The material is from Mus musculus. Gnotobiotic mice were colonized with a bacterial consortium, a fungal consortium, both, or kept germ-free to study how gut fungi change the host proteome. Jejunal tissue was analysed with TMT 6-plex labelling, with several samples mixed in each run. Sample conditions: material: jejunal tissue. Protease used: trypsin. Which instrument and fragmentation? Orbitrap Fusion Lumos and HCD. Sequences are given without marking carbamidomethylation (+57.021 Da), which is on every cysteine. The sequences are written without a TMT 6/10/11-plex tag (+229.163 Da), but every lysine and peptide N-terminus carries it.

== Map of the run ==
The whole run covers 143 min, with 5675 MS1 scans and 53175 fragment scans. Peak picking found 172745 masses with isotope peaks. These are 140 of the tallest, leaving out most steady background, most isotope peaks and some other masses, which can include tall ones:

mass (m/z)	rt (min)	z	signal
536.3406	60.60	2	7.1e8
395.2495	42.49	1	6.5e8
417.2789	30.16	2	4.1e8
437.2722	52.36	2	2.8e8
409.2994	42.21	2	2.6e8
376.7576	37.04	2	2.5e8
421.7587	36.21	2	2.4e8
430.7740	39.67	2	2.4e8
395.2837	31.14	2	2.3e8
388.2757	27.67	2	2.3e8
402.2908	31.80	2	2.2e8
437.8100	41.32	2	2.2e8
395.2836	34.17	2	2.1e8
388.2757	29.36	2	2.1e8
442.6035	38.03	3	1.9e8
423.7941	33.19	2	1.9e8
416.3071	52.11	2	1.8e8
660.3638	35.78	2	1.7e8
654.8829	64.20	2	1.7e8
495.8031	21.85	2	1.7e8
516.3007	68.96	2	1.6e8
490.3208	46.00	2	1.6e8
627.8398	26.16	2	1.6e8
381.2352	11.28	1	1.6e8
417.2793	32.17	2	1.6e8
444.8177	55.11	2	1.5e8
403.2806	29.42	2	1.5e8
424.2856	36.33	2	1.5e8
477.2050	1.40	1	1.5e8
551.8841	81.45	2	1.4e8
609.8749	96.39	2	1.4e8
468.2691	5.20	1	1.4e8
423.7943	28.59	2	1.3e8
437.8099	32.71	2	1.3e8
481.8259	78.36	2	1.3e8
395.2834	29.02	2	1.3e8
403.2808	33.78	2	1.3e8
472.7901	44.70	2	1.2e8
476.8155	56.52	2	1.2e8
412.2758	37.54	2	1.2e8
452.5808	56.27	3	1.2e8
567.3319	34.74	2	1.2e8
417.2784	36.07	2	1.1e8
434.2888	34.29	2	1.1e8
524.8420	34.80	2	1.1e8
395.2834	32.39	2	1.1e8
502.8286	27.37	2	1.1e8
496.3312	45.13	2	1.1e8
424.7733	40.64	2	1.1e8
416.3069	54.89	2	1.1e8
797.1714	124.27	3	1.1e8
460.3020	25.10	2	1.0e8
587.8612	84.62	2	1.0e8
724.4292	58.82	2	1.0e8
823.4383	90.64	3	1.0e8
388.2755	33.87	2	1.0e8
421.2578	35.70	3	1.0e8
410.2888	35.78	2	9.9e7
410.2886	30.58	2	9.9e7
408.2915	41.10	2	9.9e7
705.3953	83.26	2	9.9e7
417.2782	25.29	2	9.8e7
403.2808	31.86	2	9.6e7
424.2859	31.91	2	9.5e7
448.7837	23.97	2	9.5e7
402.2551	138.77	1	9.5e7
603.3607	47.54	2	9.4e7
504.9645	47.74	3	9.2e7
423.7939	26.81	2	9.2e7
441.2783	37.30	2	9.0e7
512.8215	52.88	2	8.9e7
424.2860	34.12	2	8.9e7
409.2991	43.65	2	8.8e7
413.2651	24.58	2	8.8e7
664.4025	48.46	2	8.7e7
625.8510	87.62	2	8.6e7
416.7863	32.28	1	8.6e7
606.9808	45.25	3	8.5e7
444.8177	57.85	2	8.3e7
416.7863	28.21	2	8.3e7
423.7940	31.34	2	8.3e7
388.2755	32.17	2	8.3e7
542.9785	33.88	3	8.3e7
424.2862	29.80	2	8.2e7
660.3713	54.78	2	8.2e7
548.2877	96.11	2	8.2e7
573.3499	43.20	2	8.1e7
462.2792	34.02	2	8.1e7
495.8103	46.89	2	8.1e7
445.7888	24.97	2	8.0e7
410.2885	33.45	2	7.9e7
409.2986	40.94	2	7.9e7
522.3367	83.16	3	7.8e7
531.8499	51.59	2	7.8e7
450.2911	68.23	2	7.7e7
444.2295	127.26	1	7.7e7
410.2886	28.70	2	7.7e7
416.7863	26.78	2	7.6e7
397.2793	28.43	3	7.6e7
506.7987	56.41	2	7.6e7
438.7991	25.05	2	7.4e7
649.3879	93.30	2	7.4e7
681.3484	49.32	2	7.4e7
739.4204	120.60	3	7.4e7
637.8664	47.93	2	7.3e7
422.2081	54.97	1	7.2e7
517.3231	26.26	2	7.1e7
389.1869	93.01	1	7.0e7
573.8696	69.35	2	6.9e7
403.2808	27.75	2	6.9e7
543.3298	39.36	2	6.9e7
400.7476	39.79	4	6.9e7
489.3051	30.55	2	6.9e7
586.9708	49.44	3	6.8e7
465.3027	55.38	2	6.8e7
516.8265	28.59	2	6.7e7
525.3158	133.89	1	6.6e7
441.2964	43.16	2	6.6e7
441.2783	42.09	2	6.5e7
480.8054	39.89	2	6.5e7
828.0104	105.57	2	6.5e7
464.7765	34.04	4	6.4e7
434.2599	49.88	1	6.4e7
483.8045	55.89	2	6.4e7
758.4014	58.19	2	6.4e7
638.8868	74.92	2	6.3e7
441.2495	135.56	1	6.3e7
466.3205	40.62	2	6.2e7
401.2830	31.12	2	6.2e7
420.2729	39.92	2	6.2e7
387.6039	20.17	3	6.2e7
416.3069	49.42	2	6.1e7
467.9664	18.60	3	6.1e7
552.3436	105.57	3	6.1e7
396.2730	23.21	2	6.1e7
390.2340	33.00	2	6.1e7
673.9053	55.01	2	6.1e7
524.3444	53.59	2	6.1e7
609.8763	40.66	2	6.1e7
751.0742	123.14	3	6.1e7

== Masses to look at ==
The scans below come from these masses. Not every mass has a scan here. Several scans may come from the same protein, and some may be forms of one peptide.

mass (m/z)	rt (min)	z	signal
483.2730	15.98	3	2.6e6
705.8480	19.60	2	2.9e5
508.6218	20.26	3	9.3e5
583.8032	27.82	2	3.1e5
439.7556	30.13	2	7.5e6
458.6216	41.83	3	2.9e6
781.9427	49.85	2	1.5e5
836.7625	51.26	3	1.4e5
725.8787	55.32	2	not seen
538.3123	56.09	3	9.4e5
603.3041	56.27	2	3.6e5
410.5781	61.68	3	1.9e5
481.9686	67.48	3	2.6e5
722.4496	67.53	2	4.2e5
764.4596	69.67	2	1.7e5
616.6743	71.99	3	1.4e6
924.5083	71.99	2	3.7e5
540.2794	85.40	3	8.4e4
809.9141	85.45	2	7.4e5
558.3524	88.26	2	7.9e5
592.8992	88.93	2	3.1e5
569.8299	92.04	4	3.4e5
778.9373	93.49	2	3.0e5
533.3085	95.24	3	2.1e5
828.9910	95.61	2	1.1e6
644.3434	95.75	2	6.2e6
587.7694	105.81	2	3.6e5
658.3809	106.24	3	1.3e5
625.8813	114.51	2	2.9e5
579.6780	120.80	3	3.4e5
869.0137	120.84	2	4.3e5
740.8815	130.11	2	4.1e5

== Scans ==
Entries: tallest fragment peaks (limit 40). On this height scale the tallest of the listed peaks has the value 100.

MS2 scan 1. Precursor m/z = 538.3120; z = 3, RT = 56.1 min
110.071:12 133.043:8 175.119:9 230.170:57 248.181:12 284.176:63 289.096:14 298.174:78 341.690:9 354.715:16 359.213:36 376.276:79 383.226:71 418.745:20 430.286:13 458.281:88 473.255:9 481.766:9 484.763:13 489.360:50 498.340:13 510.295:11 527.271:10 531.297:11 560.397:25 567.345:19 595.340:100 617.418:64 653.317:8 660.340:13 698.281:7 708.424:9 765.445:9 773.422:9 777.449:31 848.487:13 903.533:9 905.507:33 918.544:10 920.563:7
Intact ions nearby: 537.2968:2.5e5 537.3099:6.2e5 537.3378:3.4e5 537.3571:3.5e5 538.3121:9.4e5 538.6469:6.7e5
Annotation: b3 = 595.340; b2 = 458.281; y1 = 376.276; b3^2 = 298.174; b5^2 = 383.226; y4 = 617.418; intact tag = 230.170; y2 = 489.360; b1 = 359.213; y7 = 905.507; y5 = 777.449; y3 = 560.397; b6^2 = 418.745; a3 = 567.345; b4^2 = 354.715; internal GAC = 289.096; y6 = 848.487; a2 = 430.286; imm H = 110.071; b8^2 = 527.271; b5 = 765.445; b4 = 708.424; imm C(cam) = 133.043
Putative peptide: EVHLGACGALK
ID confidence: confident, 99%
Lower-ranked matches: none close
Protein: Catenin delta-1 (Ctnnd1, P30999)

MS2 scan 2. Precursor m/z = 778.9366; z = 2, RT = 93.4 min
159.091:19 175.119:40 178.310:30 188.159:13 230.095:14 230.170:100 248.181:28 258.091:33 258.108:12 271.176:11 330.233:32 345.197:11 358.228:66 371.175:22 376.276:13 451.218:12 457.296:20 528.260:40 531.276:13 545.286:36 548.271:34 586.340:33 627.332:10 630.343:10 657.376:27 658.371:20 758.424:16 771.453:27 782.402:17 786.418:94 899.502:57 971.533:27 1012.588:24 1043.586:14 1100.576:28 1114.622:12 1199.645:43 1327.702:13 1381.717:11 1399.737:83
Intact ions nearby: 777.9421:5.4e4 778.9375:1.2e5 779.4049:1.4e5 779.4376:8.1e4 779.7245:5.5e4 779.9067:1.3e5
Annotation: intact tag = 230.170; b5 = 786.418; b1 = 358.228; b6 = 899.502; y10 = 1199.645; y4-17 = 528.260; y1 = 175.119; y4 = 545.286; b3 = 586.340; internal PC = 258.091; a1 = 330.233; y9 = 1100.576; b4 = 657.376; y6 = 771.453; y8 = 971.533; b7 = 1012.588; internal LPC = 371.175; b2 = 457.296; y5 = 658.371; a5 = 758.424; internal PC-28 = 230.095; y2-17 = 271.176
Putative peptide: QVEAELLPCLR
ID confidence: confident, 99%
Lower-ranked matches: none close
Protein: Aflatoxin B1 aldehyde reductase member 2 (Akr7a2, Q8CG76)

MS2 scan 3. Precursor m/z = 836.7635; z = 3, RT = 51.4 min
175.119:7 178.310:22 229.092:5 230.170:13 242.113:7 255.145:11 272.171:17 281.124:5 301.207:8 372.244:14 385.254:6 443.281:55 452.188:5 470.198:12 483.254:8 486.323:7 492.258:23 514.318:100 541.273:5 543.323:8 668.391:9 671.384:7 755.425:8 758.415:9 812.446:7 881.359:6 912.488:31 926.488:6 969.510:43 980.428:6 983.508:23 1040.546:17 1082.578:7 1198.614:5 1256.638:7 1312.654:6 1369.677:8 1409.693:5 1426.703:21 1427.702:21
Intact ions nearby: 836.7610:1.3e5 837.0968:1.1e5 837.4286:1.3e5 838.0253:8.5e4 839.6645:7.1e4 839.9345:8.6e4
Annotation: b4 = 514.318; b3 = 443.281; y11 = 969.510; y10 = 912.488; b10 = 983.508; y18 M+1 = 1427.702; y18 = 1426.703; y2 = 272.171; y12 = 1040.546; b2 = 372.244; intact tag = 230.170; internal PGSGNG = 470.198; y2-17 = 255.145; y8 = 758.415; b6 = 668.391; b1 = 301.207; b7 = 755.425; y17 = 1369.677; y5 = 543.323; a4 = 486.323; y1 = 175.119; b8 = 812.446; y7 = 671.384; internal PGS = 242.113; b11 = 1082.578; y16 = 1312.654; b9 = 926.488; y3 = 385.254; y14 = 1198.614; internal GNG = 229.092
Putative peptide: AAAAPGSGNGVGGGGGTAGPGSGAGTLPR
ID confidence: confident, 99%
Lower-ranked matches: none close
Protein: Mitochondrial import receptor subunit TOM70 (Tomm70, Q9CZW5)

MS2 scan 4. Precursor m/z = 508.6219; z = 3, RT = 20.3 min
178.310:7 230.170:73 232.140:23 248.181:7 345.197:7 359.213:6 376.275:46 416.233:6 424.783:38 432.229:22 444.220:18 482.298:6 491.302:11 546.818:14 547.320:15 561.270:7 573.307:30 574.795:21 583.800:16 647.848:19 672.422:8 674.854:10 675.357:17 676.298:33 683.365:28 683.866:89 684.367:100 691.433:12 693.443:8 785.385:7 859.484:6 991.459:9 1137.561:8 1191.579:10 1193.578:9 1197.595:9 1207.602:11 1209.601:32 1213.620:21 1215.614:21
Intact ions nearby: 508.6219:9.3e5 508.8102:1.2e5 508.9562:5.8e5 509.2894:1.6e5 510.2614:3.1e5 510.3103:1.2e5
Annotation: intact tag = 230.170; y1 = 376.275; y3^2 = 424.783; b4 = 676.298; b2 = 432.229; b6^2 = 574.795; y5^2 M+1 = 547.320; y5^2 = 546.818; y2 = 491.302; b3 = 561.270; y4^2 = 482.298
Putative peptide: SDEDKDK
ID confidence: confident, 99%
Lower-ranked matches: none close
Protein: Mitochondrial import receptor subunit TOM70 (Tomm70, Q9CZW5)

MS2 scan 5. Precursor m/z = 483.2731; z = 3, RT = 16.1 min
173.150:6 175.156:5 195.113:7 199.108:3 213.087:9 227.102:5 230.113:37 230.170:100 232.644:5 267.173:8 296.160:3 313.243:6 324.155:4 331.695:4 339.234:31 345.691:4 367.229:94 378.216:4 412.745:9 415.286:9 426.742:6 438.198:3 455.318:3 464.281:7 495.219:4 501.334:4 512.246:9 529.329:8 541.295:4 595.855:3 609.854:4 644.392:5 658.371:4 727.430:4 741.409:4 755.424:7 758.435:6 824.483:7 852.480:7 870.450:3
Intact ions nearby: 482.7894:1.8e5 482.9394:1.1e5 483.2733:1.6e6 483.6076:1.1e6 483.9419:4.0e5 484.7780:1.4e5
Annotation: intact tag = 230.170; b1 = 367.229; y2 = 230.113; a1 = 339.234; internal GK = 415.286; y2-17 = 213.087; internal NGK = 529.329; internal PP = 195.113; internal PPENGK = 852.480; b2 = 464.281; internal PENGK = 755.424; y5 = 758.435; internal PE = 227.102; y4 = 644.392; b2^2 = 232.644; internal PPE = 324.155; y5-17 = 741.409; internal ENGK = 658.371; b4^2 = 345.691; y8^2 = 541.295; internal PPENG = 495.219; b7^2 = 609.854; internal PPEN = 438.198; internal PE-28 = 199.108; y6-17 = 870.450; internal KP = 455.318
Putative peptide: HPPENGKPN
ID confidence: confident, 99%
Lower-ranked matches: none close
Protein: Beta-2-microglobulin (B2m, P01887)

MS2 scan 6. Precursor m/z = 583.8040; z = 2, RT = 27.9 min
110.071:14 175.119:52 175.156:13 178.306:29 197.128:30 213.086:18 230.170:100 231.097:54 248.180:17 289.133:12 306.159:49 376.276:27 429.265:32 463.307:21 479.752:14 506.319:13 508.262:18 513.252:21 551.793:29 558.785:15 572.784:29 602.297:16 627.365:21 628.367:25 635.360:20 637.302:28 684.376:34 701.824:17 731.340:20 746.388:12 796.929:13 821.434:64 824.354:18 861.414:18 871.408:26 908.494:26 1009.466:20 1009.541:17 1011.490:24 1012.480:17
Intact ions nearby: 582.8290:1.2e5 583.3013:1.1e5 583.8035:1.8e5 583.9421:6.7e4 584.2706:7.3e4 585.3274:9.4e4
Annotation: intact tag = 230.170; y1 = 175.119; b3 = 635.360; y6 = 824.354; b2 = 506.319; b4-17 = 746.388
Putative peptide: IYEQNDR
ID confidence: possible, 60%
Lower-ranked matches: none of these (possible, 40%)
Protein: Moesin (Msn, P26041), if the peptide is right

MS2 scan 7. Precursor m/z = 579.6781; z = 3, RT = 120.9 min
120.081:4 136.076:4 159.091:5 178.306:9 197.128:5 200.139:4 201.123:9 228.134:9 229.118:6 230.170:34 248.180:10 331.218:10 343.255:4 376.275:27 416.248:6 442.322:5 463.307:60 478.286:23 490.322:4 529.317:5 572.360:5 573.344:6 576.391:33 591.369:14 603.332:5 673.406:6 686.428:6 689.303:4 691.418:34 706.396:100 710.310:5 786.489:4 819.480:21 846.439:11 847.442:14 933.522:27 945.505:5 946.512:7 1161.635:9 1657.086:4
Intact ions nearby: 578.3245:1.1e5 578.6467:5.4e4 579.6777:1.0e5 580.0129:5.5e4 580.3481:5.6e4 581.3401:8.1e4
Annotation: b4 = 706.396; y2 = 463.307; intact tag = 230.170; y4 = 691.418; y3 = 576.391; b6 = 933.522; y1 = 376.275; b2 = 478.286; b5 = 819.480; b3 = 591.369; b1 = 331.218; internal LN = 228.134; internal LS = 201.123; b8 = 1161.635; internal LD = 229.118; y4-18 = 673.406; internal LN-28 = 200.139; y5-18 = 786.489; imm F = 120.081
Putative peptide: TFLDLNLDLSK
ID confidence: confident, 99%
Lower-ranked matches: none close
Protein: NADH dehydrogenase [ubiquinone] flavoprotein 3, mitochondrial (Ndufv3, Q8BK30)

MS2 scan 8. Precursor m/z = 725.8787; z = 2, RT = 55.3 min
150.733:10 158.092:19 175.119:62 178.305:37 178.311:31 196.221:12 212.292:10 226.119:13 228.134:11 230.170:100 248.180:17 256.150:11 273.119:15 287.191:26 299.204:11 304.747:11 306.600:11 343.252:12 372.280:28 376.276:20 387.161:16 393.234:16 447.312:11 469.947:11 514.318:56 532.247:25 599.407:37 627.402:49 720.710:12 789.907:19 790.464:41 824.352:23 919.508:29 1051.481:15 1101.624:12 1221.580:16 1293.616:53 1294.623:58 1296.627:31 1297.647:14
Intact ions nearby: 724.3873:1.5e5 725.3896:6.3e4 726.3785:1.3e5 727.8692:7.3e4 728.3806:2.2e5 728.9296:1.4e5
Annotation: intact tag = 230.170; y1 = 175.119; b3 = 514.318; b4 = 627.402; b5 = 790.464; a4 = 599.407; b6 = 919.508; a2 = 372.280; b1 = 287.191; y4 = 532.247; y6 = 824.352; y1-17 = 158.092; y3-17 = 387.161; y8 = 1051.481; y2-17 = 273.119
Putative peptide: GLNIYEQNDR
ID confidence: confident, 99%
Lower-ranked matches: none close
Protein: Moesin (Msn, P26041)

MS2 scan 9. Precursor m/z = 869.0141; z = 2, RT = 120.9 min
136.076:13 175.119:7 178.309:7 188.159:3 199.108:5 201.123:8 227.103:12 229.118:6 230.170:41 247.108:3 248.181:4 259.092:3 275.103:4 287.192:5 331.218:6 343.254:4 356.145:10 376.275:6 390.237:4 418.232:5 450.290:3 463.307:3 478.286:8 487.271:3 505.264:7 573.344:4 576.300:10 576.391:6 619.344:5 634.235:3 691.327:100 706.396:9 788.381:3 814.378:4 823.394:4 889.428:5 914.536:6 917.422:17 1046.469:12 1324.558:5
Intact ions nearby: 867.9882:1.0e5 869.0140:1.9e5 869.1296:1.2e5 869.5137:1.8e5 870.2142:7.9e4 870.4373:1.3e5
Same neutral mass as scan 7, in a different charge state and at about the same time. Shared peaks include scan 7's b1, b2, b4, y1, y2 and y3.
Annotation: intact tag = 230.170; b4 = 706.396; b2 = 478.286; y1 = 376.275; b1 = 331.218; y3 = 576.391; y2 = 463.307; a2 = 450.290
Putative peptide: TFLDLNLDLSK
ID confidence: probable, 85%
Lower-ranked matches: none of these (unlikely, 15%)
Protein: NADH dehydrogenase [ubiquinone] flavoprotein 3, mitochondrial (Ndufv3, Q8BK30)

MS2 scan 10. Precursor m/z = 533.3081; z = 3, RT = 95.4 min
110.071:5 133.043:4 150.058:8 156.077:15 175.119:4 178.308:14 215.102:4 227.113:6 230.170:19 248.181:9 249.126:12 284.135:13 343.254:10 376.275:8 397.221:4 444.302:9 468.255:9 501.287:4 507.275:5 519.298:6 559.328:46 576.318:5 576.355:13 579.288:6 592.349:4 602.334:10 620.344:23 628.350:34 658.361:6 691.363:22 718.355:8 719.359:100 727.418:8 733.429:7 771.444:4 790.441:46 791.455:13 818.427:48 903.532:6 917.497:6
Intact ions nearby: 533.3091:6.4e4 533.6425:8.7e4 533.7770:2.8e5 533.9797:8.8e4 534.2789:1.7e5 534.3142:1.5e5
Annotation: b6 = 790.441; b4 = 620.344; intact tag = 230.170; y1 = 156.077; y3 = 284.135; b4-18 = 602.334; y5 = 468.255; b5 = 733.429; y2 = 227.113; b3 = 519.298; b7 = 903.532; y6-17 = 579.288; imm H = 110.071; y4 = 397.221; a4 = 592.349; b3-18 = 501.287
Putative peptide: STTTIGLVQALGAH
ID confidence: confident, 99%
Lower-ranked matches: none close
Protein: C-1-tetrahydrofolate synthase, cytoplasmic (Mthfd1, Q922D8)

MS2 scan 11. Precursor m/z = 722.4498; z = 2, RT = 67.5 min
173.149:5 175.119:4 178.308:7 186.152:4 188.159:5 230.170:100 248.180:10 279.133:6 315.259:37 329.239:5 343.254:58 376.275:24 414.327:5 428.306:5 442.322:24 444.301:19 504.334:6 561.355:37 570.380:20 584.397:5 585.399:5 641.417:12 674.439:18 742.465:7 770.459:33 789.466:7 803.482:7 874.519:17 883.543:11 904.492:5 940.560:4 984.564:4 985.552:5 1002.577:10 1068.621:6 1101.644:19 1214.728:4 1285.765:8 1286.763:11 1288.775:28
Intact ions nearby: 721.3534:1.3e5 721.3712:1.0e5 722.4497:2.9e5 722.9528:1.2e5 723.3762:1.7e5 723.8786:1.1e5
Annotation: intact tag = 230.170; b1 = 343.254; a1 = 315.259; y3 = 561.355; b5 = 770.459; b2 = 442.322; y1 = 376.275; b3 = 570.380; y8 = 1101.644; y4 = 674.439; y6 = 874.519; b4 = 641.417; b6 = 883.543; y7 = 1002.577; a5 = 742.465; y5 = 803.482; y2 = 504.334; b8 = 1068.621; a2 = 414.327; y7-17 = 985.552; y7-18 = 984.564; b7 = 940.560
Putative peptide: IVQAEIGQK
ID confidence: confident, 99%
Lower-ranked matches: none close
Protein: Catenin delta-1 (Ctnnd1, P30999)

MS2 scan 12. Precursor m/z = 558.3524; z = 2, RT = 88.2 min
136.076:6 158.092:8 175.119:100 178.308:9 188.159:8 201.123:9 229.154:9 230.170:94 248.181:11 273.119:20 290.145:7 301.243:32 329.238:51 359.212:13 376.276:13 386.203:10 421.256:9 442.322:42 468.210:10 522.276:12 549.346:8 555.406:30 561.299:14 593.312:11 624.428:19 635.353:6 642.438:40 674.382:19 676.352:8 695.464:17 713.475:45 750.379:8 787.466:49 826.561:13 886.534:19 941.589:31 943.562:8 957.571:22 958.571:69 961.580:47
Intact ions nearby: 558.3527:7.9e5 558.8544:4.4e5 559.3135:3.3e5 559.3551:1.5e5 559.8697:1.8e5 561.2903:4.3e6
Annotation: y1 = 175.119; intact tag = 230.170; b1 = 329.238; y7 = 787.466; b5 = 713.475; b2 = 442.322; b4 = 642.438; a1 = 301.243; b7 = 941.589; b3 = 555.406; y2-17 = 273.119; y6 = 674.382; b4-18 = 624.428; b5-18 = 695.464; y5 = 561.299; b6 = 826.561; y3-17 = 386.203; internal LS = 201.123; p-18^2 = 549.346; y1-17 = 158.092; y2 = 290.145
Putative peptide: VLLSALDR
ID confidence: confident, 99%
Lower-ranked matches: none close
Protein: C-1-tetrahydrofolate synthase, cytoplasmic (Mthfd1, Q922D8)
Probably co-isolated: EYATEVDVDFVR (3+, m/z 557.95): y3 = 421.256; b2 = 522.276; b3 = 593.312; y5 = 635.353; y6 = 750.379

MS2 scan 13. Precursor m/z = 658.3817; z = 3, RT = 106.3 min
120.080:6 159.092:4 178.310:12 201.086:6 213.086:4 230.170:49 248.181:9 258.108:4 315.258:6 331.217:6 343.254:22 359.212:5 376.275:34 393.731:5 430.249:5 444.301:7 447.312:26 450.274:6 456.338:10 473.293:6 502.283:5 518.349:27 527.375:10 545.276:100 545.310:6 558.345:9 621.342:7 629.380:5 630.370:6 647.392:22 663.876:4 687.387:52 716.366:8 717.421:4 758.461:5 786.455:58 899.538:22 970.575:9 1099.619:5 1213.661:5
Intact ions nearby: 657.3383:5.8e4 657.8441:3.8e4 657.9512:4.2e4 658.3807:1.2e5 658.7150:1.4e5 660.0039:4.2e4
Annotation: b5 = 786.455; b4 = 687.387; intact tag = 230.170; y1 = 376.275; y3 = 518.349; y2 = 447.312; y4 = 647.392; b6 = 899.538; b7 = 970.575; b3 = 558.345; b2 = 444.301; internal AE = 201.086; y4-17 = 630.370; b1 = 331.217; y7^2 = 502.283; a5 = 758.461; b9 = 1213.661; y4-18 = 629.380; b8 = 1099.619
Putative peptide: TINEVIAENLEAAK
ID confidence: confident, 99%
Lower-ranked matches: none close
Protein: Catenin delta-1 (Ctnnd1, P30999)

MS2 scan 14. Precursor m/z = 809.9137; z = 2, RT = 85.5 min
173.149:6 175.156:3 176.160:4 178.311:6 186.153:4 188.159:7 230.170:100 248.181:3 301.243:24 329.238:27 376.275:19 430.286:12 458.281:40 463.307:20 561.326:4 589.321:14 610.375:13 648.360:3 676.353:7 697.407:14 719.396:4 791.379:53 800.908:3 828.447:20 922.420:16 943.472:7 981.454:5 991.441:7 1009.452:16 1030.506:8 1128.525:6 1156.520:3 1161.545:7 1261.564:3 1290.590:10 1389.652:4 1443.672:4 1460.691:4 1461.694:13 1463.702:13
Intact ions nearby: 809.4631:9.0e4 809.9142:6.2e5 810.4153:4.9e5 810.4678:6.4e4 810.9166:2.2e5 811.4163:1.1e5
Annotation: intact tag = 230.170; b5 = 791.379; b2 = 458.281; b1 = 329.238; a1 = 301.243; y2 = 463.307; y5 = 828.447; y1 = 376.275; b6 = 922.420; b7 = 1009.452; y4 = 697.407; b3 = 589.321; y3 = 610.375; a2 = 430.286; y9 = 1290.590; y7 = 1030.506; b4 = 676.353; b7-18 = 991.441; y8 = 1161.545; y6 = 943.472; a8 = 1128.525; a7 = 981.454; a3 = 561.326; b8 = 1156.520; a4 = 648.360; p-18^2 = 800.908
Putative peptide: VEMSDMSFSK
ID confidence: confident, 99%
Lower-ranked matches: none close
Protein: Beta-2-microglobulin (B2m, P01887)

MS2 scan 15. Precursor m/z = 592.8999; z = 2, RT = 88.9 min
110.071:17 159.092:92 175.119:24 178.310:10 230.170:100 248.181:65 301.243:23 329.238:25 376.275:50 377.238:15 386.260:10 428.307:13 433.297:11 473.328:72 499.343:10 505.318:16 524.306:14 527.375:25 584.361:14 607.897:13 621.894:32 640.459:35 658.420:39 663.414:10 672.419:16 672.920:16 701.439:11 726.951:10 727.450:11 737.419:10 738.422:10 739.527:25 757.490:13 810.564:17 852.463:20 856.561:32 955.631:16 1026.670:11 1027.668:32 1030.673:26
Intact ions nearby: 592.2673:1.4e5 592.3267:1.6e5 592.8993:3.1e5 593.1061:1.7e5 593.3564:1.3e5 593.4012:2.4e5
Annotation: intact tag = 230.170; y6 = 658.420; b4 = 640.459; y8 = 856.561; b1 = 329.238; b3 = 527.375; b5 = 739.527; y1 = 175.119; a1 = 301.243; b6 = 810.564; b2 = 428.307; y7 = 757.490
Putative peptide: VVVLVATVR
ID confidence: confident, 99%
Lower-ranked matches: none close
Protein: C-1-tetrahydrofolate synthase, cytoplasmic (Mthfd1, Q922D8) (or a close relative)

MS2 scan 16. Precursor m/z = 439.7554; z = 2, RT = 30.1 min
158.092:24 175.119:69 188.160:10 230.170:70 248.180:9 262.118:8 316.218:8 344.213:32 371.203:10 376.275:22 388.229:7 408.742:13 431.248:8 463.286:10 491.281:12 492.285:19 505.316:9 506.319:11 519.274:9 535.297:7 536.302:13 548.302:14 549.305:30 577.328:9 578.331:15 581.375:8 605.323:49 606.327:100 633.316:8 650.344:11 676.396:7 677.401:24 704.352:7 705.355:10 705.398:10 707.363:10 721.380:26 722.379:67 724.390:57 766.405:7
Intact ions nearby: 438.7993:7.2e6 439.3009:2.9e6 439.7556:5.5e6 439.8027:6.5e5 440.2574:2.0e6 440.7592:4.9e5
Annotation: intact tag = 230.170; y1 = 175.119; b5 = 605.323; b2 = 344.213; y1-17 = 158.092; b4 = 548.302; b3 = 491.281; a3 = 463.286; y4-17 = 371.203; a5 = 577.328; internal GFG = 262.118; a2 = 316.218; y5 = 535.297; y4 = 388.229
Putative peptide: GGFGGVR
ID confidence: confident, 98%
Lower-ranked matches: none close
Protein: Uncharacterized protein (Spata17, Q8C600)

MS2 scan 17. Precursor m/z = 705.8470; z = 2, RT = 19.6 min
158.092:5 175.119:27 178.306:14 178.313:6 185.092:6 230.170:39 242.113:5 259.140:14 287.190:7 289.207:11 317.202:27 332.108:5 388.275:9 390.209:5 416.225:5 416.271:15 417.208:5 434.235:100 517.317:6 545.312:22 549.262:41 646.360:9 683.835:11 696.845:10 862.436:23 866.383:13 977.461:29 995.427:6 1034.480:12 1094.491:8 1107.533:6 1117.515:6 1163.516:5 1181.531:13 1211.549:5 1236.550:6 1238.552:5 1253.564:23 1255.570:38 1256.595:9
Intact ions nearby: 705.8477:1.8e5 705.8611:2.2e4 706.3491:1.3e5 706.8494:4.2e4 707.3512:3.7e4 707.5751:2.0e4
Annotation: y4 = 434.235; y5 = 549.262; intact tag = 230.170; b7 = 977.461; b1 = 317.202; y1 = 175.119; b6 = 862.436; b3 = 545.312; b2 = 416.271; y2-17 = 259.140; y8 = 866.383; b8 = 1034.480; a1 = 289.207; p-18^2 = 696.845; b4 = 646.360; a2 = 388.275; y10 = 1094.491; y9 = 995.427; a3 = 517.317; b9-18 = 1117.515; y4-17 = 417.208; internal TDD = 332.108; y1-17 = 158.092; y4-18 = 416.225
Putative peptide: SVETTDDGTTR
ID confidence: confident, 99%
Lower-ranked matches: none close
Protein: Catenin delta-1 (Ctnnd1, P30999)

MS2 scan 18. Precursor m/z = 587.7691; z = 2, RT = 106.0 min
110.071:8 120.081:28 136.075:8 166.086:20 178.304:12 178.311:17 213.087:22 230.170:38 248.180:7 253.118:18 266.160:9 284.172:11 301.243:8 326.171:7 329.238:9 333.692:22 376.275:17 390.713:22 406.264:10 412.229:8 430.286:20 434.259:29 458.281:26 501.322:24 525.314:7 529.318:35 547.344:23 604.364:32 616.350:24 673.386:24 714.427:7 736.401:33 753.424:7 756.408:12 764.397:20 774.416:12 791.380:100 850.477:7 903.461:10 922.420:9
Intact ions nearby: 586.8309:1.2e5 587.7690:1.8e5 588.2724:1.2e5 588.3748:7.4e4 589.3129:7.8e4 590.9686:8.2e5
Against scan 14, the neutral mass is about 444.29 Da lighter. Shared peaks include scan 14's b1, b2, b5 and b6. Moved by the same mass: scan 14's y3 to 166.086 (y1 here), y4 to 253.118 (y2 here).
Annotation: b5 = 791.380; intact tag = 230.170; imm F = 120.081; b2 = 458.281; a2 = 430.286; y1 = 166.086; y2 = 253.118; b1 = 329.238; b6 = 922.420; a1 = 301.243
Putative peptide: VEMSDMSF
ID confidence: confident, 98%
Lower-ranked matches: none close
Protein: Beta-2-microglobulin (B2m, P01887)

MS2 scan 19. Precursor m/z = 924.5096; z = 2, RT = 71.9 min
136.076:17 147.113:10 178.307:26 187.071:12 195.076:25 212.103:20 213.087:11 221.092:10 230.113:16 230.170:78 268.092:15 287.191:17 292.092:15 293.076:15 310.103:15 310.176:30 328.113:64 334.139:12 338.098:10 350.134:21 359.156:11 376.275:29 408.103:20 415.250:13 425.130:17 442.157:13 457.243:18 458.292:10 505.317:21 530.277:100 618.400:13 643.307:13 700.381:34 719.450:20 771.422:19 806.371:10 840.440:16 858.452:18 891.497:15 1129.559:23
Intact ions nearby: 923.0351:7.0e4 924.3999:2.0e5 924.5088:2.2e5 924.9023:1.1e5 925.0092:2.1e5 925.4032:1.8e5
Annotation: b3 = 530.277; intact tag = 230.170; b5 = 700.381; y1 = 376.275; b10 = 1129.559; y2 = 505.317; y4 = 719.450; b6 = 771.422; b7 = 858.452; b1 = 287.191; b7-18 = 840.440; y6 = 891.497; b2 = 415.250; y3 = 618.400; internal SVGD = 359.156
Putative peptide: GQDLGASVGDTIEK
ID confidence: confident, 99%
Lower-ranked matches: none close
Protein: Purine nucleoside phosphorylase (Pnp2, Q9D8C9)

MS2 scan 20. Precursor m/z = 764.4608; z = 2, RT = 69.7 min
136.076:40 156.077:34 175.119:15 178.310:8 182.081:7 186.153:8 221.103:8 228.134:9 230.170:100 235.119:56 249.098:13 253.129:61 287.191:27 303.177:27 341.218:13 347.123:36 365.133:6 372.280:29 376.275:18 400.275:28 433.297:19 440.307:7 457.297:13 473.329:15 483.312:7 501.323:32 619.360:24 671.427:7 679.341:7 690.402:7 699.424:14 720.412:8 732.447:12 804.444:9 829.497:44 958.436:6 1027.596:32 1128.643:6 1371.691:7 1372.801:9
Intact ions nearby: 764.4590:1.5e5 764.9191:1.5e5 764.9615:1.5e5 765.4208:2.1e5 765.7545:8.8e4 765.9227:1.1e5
Annotation: intact tag = 230.170; y6 = 829.497; b3 = 501.323; y8 = 1027.596; a2 = 372.280; b2 = 400.275; b1 = 287.191; y4 = 619.360; y2 = 433.297; y1 = 376.275; a3 = 473.329; b5 = 699.424; y5 = 732.447; a5 = 671.427; b3-18 = 483.312; y9 = 1128.643
Putative peptide: GITPTPLGEGK
ID confidence: confident, 99%
Lower-ranked matches: none close
Protein: C-1-tetrahydrofolate synthase, cytoplasmic (Mthfd1, Q922D8) (or a close relative)

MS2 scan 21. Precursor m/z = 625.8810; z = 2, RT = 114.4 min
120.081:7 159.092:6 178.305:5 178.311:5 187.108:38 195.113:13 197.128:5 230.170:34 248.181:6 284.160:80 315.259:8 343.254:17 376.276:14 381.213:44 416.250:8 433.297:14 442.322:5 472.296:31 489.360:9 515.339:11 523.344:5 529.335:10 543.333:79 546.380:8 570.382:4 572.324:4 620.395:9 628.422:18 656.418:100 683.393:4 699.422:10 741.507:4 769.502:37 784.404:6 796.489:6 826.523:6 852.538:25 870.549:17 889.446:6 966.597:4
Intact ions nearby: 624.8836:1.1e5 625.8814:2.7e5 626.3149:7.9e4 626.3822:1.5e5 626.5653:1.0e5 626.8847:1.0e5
Annotation: b4 = 656.418; y3 = 284.160; b3 = 543.333; y4 = 381.213; y2 = 187.108; b5 = 769.502; intact tag = 230.170; b2 = 472.296; b6-18 = 852.538; a4 = 628.422; b1 = 343.254; b6 = 870.549; internal PP = 195.113; a3 = 515.339; a1 = 315.259; a5 = 741.507
Putative peptide: LEAIITPPPA
ID confidence: confident, 99%
Lower-ranked matches: none close
Protein: Core histone macro-H2A.1 (Macroh2a1, Q9QZQ8)

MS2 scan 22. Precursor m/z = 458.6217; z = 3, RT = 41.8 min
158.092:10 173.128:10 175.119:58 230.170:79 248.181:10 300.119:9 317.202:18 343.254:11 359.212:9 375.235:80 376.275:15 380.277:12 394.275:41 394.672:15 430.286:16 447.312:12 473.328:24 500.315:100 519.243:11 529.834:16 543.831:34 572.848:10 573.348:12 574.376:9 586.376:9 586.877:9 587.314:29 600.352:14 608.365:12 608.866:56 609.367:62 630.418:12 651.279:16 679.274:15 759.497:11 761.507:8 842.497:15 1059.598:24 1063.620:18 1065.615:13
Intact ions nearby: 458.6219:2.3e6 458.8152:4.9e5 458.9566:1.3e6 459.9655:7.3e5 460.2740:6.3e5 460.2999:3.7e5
Annotation: b5^2 = 500.315; y3 = 375.235; intact tag = 230.170; y1 = 175.119; b3^2 = 394.275; b6^2 = 543.831; y5 = 587.314; b1 = 317.202; b2 = 430.286; y1-17 = 158.092; internal PDS = 300.119
Putative peptide: SLKPDSIR
ID confidence: confident, 99%
Lower-ranked matches: none close
Protein: Aflatoxin B1 aldehyde reductase member 2 (Akr7a2, Q8CG76)

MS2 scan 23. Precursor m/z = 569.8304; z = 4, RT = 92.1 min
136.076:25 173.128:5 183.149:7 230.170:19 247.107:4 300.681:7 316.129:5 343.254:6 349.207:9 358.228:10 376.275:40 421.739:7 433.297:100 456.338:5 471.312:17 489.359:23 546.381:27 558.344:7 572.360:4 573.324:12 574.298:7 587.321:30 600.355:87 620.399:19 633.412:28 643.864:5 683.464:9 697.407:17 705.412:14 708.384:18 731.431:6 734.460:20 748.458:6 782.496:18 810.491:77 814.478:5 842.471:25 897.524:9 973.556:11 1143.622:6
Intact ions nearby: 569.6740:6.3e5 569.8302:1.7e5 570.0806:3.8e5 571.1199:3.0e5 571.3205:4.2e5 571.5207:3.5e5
Annotation: y1 = 376.275; b8^2 = 587.321; b5 = 842.471; y2 = 489.359; y3 = 620.399; intact tag = 230.170; b10^2 = 708.384; b4 = 705.412; y6-17 = 973.556; internal PPHIE = 574.298; b3 = 558.344; b5^2 = 421.739; y4-17 = 731.431; y4 = 748.458; a5 = 814.478; b9^2 = 643.864
Putative peptide: VTQFHPPHIEIQMLK
ID confidence: confident, 99%
Lower-ranked matches: none close
Protein: Beta-2-microglobulin (B2m, P01887)

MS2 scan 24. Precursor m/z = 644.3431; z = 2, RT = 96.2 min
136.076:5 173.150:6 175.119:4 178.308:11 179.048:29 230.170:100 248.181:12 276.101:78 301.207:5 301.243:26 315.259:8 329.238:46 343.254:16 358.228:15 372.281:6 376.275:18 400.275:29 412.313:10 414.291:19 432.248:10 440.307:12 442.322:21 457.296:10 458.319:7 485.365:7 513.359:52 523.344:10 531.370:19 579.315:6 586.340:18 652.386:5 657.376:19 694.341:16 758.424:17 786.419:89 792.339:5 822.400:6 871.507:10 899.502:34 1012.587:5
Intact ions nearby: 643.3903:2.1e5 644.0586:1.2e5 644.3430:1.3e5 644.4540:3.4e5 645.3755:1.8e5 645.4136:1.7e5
Relative to scan 2, the neutral mass is about 269.19 Da lighter. The peaks in common include scan 2's b1, b2, b3, b4, b5, b6 and b7. Shifted by that mass: that scan's y4 to 276.101 (y2 here).
Annotation: intact tag = 230.170; b5 = 786.419; y2 = 276.101; b6 = 899.502; y1 = 179.048; b4 = 657.376; b3 = 586.340; a5 = 758.424; b1 = 358.228; b2 = 457.296; a6 = 871.507; b7 = 1012.587
Putative peptide: QVEAELLPC
ID confidence: confident, 99%
Lower-ranked matches: none close
Protein: Aflatoxin B1 aldehyde reductase member 2 (Akr7a2, Q8CG76)

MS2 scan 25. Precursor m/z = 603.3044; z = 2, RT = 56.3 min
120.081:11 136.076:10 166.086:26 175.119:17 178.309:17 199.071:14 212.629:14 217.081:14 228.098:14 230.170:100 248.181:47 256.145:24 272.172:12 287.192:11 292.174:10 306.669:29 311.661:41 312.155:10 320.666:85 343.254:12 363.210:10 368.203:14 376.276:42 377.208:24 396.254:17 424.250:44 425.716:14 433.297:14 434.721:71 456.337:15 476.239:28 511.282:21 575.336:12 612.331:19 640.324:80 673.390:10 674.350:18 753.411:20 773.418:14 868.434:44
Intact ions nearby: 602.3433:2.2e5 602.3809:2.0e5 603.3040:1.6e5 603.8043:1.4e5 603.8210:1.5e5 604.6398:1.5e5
Annotation: intact tag = 230.170; b4^2 = 320.666; b4 = 640.324; b6^2 = 434.721; b2 = 424.250; b6 = 868.434; b4-18^2 = 311.661; b7-18^2 = 476.239; y1 = 166.086; b5^2 = 377.208; b3 = 511.282; b5 = 753.411; a4 = 612.331; a2 = 396.254; internal SE = 217.081; b6-18^2 = 425.716; internal SE-18 = 199.071; b5-18^2 = 368.203; imm F = 120.081; b1 = 287.192
Putative peptide: GHSELDTAF
ID confidence: confident, 99%
Lower-ranked matches: none close
Protein: Aflatoxin B1 aldehyde reductase member 2 (Akr7a2, Q8CG76)

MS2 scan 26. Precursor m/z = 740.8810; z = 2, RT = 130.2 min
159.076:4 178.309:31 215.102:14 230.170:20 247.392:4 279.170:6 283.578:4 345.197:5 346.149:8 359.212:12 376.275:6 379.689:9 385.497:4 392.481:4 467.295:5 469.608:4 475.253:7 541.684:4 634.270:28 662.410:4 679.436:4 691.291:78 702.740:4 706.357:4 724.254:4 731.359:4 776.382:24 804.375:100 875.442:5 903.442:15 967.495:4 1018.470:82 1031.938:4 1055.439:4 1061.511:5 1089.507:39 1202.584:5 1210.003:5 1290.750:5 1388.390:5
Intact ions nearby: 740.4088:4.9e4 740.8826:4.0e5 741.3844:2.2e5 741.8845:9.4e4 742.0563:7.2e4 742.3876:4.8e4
Annotation: b5 = 804.375; b7 = 1018.470; b4 = 691.291; b8 = 1089.507; b3 = 634.270; a5 = 776.382; intact tag = 230.170; b6 = 903.442; internal VD = 215.102; b1 = 359.212; y2 = 279.170; a8 = 1061.511; b9 = 1202.584; a6 = 875.442
Putative peptide: ECDGLVDALIF
ID confidence: confident, 99%
Lower-ranked matches: none close
Protein: Catenin delta-1 (Ctnnd1, P30999)

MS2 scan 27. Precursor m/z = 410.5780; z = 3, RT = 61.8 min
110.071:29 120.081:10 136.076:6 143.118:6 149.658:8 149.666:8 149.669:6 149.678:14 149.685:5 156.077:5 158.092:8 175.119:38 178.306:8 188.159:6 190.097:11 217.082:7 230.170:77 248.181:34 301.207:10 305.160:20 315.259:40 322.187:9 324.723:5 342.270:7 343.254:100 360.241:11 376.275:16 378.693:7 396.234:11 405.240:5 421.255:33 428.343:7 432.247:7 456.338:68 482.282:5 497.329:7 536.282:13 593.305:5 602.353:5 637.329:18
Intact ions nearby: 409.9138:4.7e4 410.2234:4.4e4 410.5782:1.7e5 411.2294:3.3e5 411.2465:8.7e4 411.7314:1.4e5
Annotation: b1 = 343.254; intact tag = 230.170; b2 = 456.338; a1 = 315.259; y1 = 175.119; y3 = 421.255; imm H = 110.071; y2-17 = 305.160; y5 = 637.329; y4 = 536.282; b5-18^2 = 396.234; imm F = 120.081; y2 = 322.187; y1-17 = 158.092; internal TD = 217.082; a2 = 428.343; y6-18^2 = 378.693; b5^2 = 405.240
Putative peptide: IIHTDVFR
ID confidence: confident, 99%
Lower-ranked matches: none close
Protein: Transmembrane 9 superfamily member 1 (Tm9sf1, Q9DBU0)

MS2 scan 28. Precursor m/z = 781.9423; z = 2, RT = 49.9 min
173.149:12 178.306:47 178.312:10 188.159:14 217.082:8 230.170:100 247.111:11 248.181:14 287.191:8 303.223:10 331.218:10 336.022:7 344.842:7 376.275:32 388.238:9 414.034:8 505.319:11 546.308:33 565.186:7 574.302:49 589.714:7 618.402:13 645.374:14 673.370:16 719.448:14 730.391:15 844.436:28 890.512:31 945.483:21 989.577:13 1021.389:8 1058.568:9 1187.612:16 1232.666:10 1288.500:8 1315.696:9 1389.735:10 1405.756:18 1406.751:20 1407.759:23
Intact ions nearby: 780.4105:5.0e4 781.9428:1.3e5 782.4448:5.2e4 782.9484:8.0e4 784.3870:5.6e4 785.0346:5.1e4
Annotation: intact tag = 230.170; b4 = 574.302; a4 = 546.308; y1 = 376.275; y6 = 890.512; b7 = 844.436; b8 = 945.483; b5 = 673.370; b10 = 1187.612; b6 = 730.391; a5 = 645.374; y4 = 719.448; y3 = 618.402; y7 = 989.577; y2 = 505.319; b1 = 331.218; y10 = 1232.666; a1 = 303.223; b2 = 388.238; b9 = 1058.568
Putative peptide: TGGEVGNTLEK
ID confidence: confident, 99%
Lower-ranked matches: none close
Protein: Core histone macro-H2A.1 (Macroh2a1, Q9QZQ8)

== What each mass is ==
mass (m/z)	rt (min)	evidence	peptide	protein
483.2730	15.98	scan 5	HPPENGKPN	B2m
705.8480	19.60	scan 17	SVETTDDGTTR	Ctnnd1
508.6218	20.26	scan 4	SDEDKDK	Tomm70
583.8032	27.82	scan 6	IYEQNDR (uncertain)	Msn, if the peptide is right
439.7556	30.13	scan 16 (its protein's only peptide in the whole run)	GGFGGVR	Spata17 (rests on one peptide)
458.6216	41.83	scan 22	SLKPDSIR	Akr7a2
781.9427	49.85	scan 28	TGGEVGNTLEK	Macroh2a1
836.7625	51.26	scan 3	AAAAPGSGNGVGGGGGTAGPGSGAGTLPR	Tomm70
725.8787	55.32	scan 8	GLNIYEQNDR	Msn
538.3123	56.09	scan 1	EVHLGACGALK	Ctnnd1
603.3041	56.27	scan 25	GHSELDTAF	Akr7a2
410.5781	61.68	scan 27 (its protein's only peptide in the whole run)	IIHTDVFR	Tm9sf1 (rests on one peptide)
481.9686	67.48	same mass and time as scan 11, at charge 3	IVQAEIGQK	Ctnnd1
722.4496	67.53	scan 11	IVQAEIGQK	Ctnnd1
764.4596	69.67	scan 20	GITPTPLGEGK	Mthfd1 (or a close relative)
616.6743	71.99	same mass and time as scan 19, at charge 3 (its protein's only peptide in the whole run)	GQDLGASVGDTIEK	Pnp2 (rests on one peptide)
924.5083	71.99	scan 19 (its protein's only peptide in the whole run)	GQDLGASVGDTIEK	Pnp2 (rests on one peptide)
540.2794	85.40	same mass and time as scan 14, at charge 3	VEMSDMSFSK	B2m
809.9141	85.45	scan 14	VEMSDMSFSK	B2m
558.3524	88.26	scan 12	VLLSALDR	Mthfd1
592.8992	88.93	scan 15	VVVLVATVR	Mthfd1 (or a close relative)
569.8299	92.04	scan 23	VTQFHPPHIEIQMLK	B2m
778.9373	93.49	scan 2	QVEAELLPCLR	Akr7a2
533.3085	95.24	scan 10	STTTIGLVQALGAH	Mthfd1
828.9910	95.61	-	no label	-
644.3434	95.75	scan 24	QVEAELLPC	Akr7a2
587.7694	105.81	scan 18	VEMSDMSF	B2m
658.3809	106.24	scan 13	TINEVIAENLEAAK	Ctnnd1
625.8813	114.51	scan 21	LEAIITPPPA	Macroh2a1
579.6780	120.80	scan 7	TFLDLNLDLSK	Ndufv3
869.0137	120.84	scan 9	TFLDLNLDLSK	Ndufv3
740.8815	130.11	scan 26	ECDGLVDALIF	Ctnnd1

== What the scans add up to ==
- Scans 1, 11, 13, 17 and 26: 5 peptides of Catenin delta-1 (Ctnnd1, P30999). These scans cover residues 125-135, 423-433, 550-569 and 781-794 of its 938 residues.
- Scans 2, 22, 24 and 25: 4 peptides of Aflatoxin B1 aldehyde reductase member 2 (Akr7a2, Q8CG76). These scans cover residues 75-83, 121-128 and 214-224 of its 367 residues.
- Scans 3 and 4: 2 peptides of Mitochondrial import receptor subunit TOM70 (Tomm70, Q9CZW5). These scans cover residues 13-41 and 282-288 of its 611 residues.
- Scans 5, 14, 18 and 23: 4 peptides of Beta-2-microglobulin (B2m, P01887). These scans cover residues 33-41, 47-61 and 69-78 of its 119 residues.
- Scans 10, 12, 15 and 20: 4 peptides of C-1-tetrahydrofolate synthase, cytoplasmic (Mthfd1, Q922D8). These scans cover residues 355-362, 376-400 and 694-702 of its 935 residues. 2 of the peptides could also come from a close relative.
- Scans 21 and 28: 2 peptides of Core histone macro-H2A.1 (Macroh2a1, Q9QZQ8). These scans cover residues 124-133 and 222-232 of its 369 residues.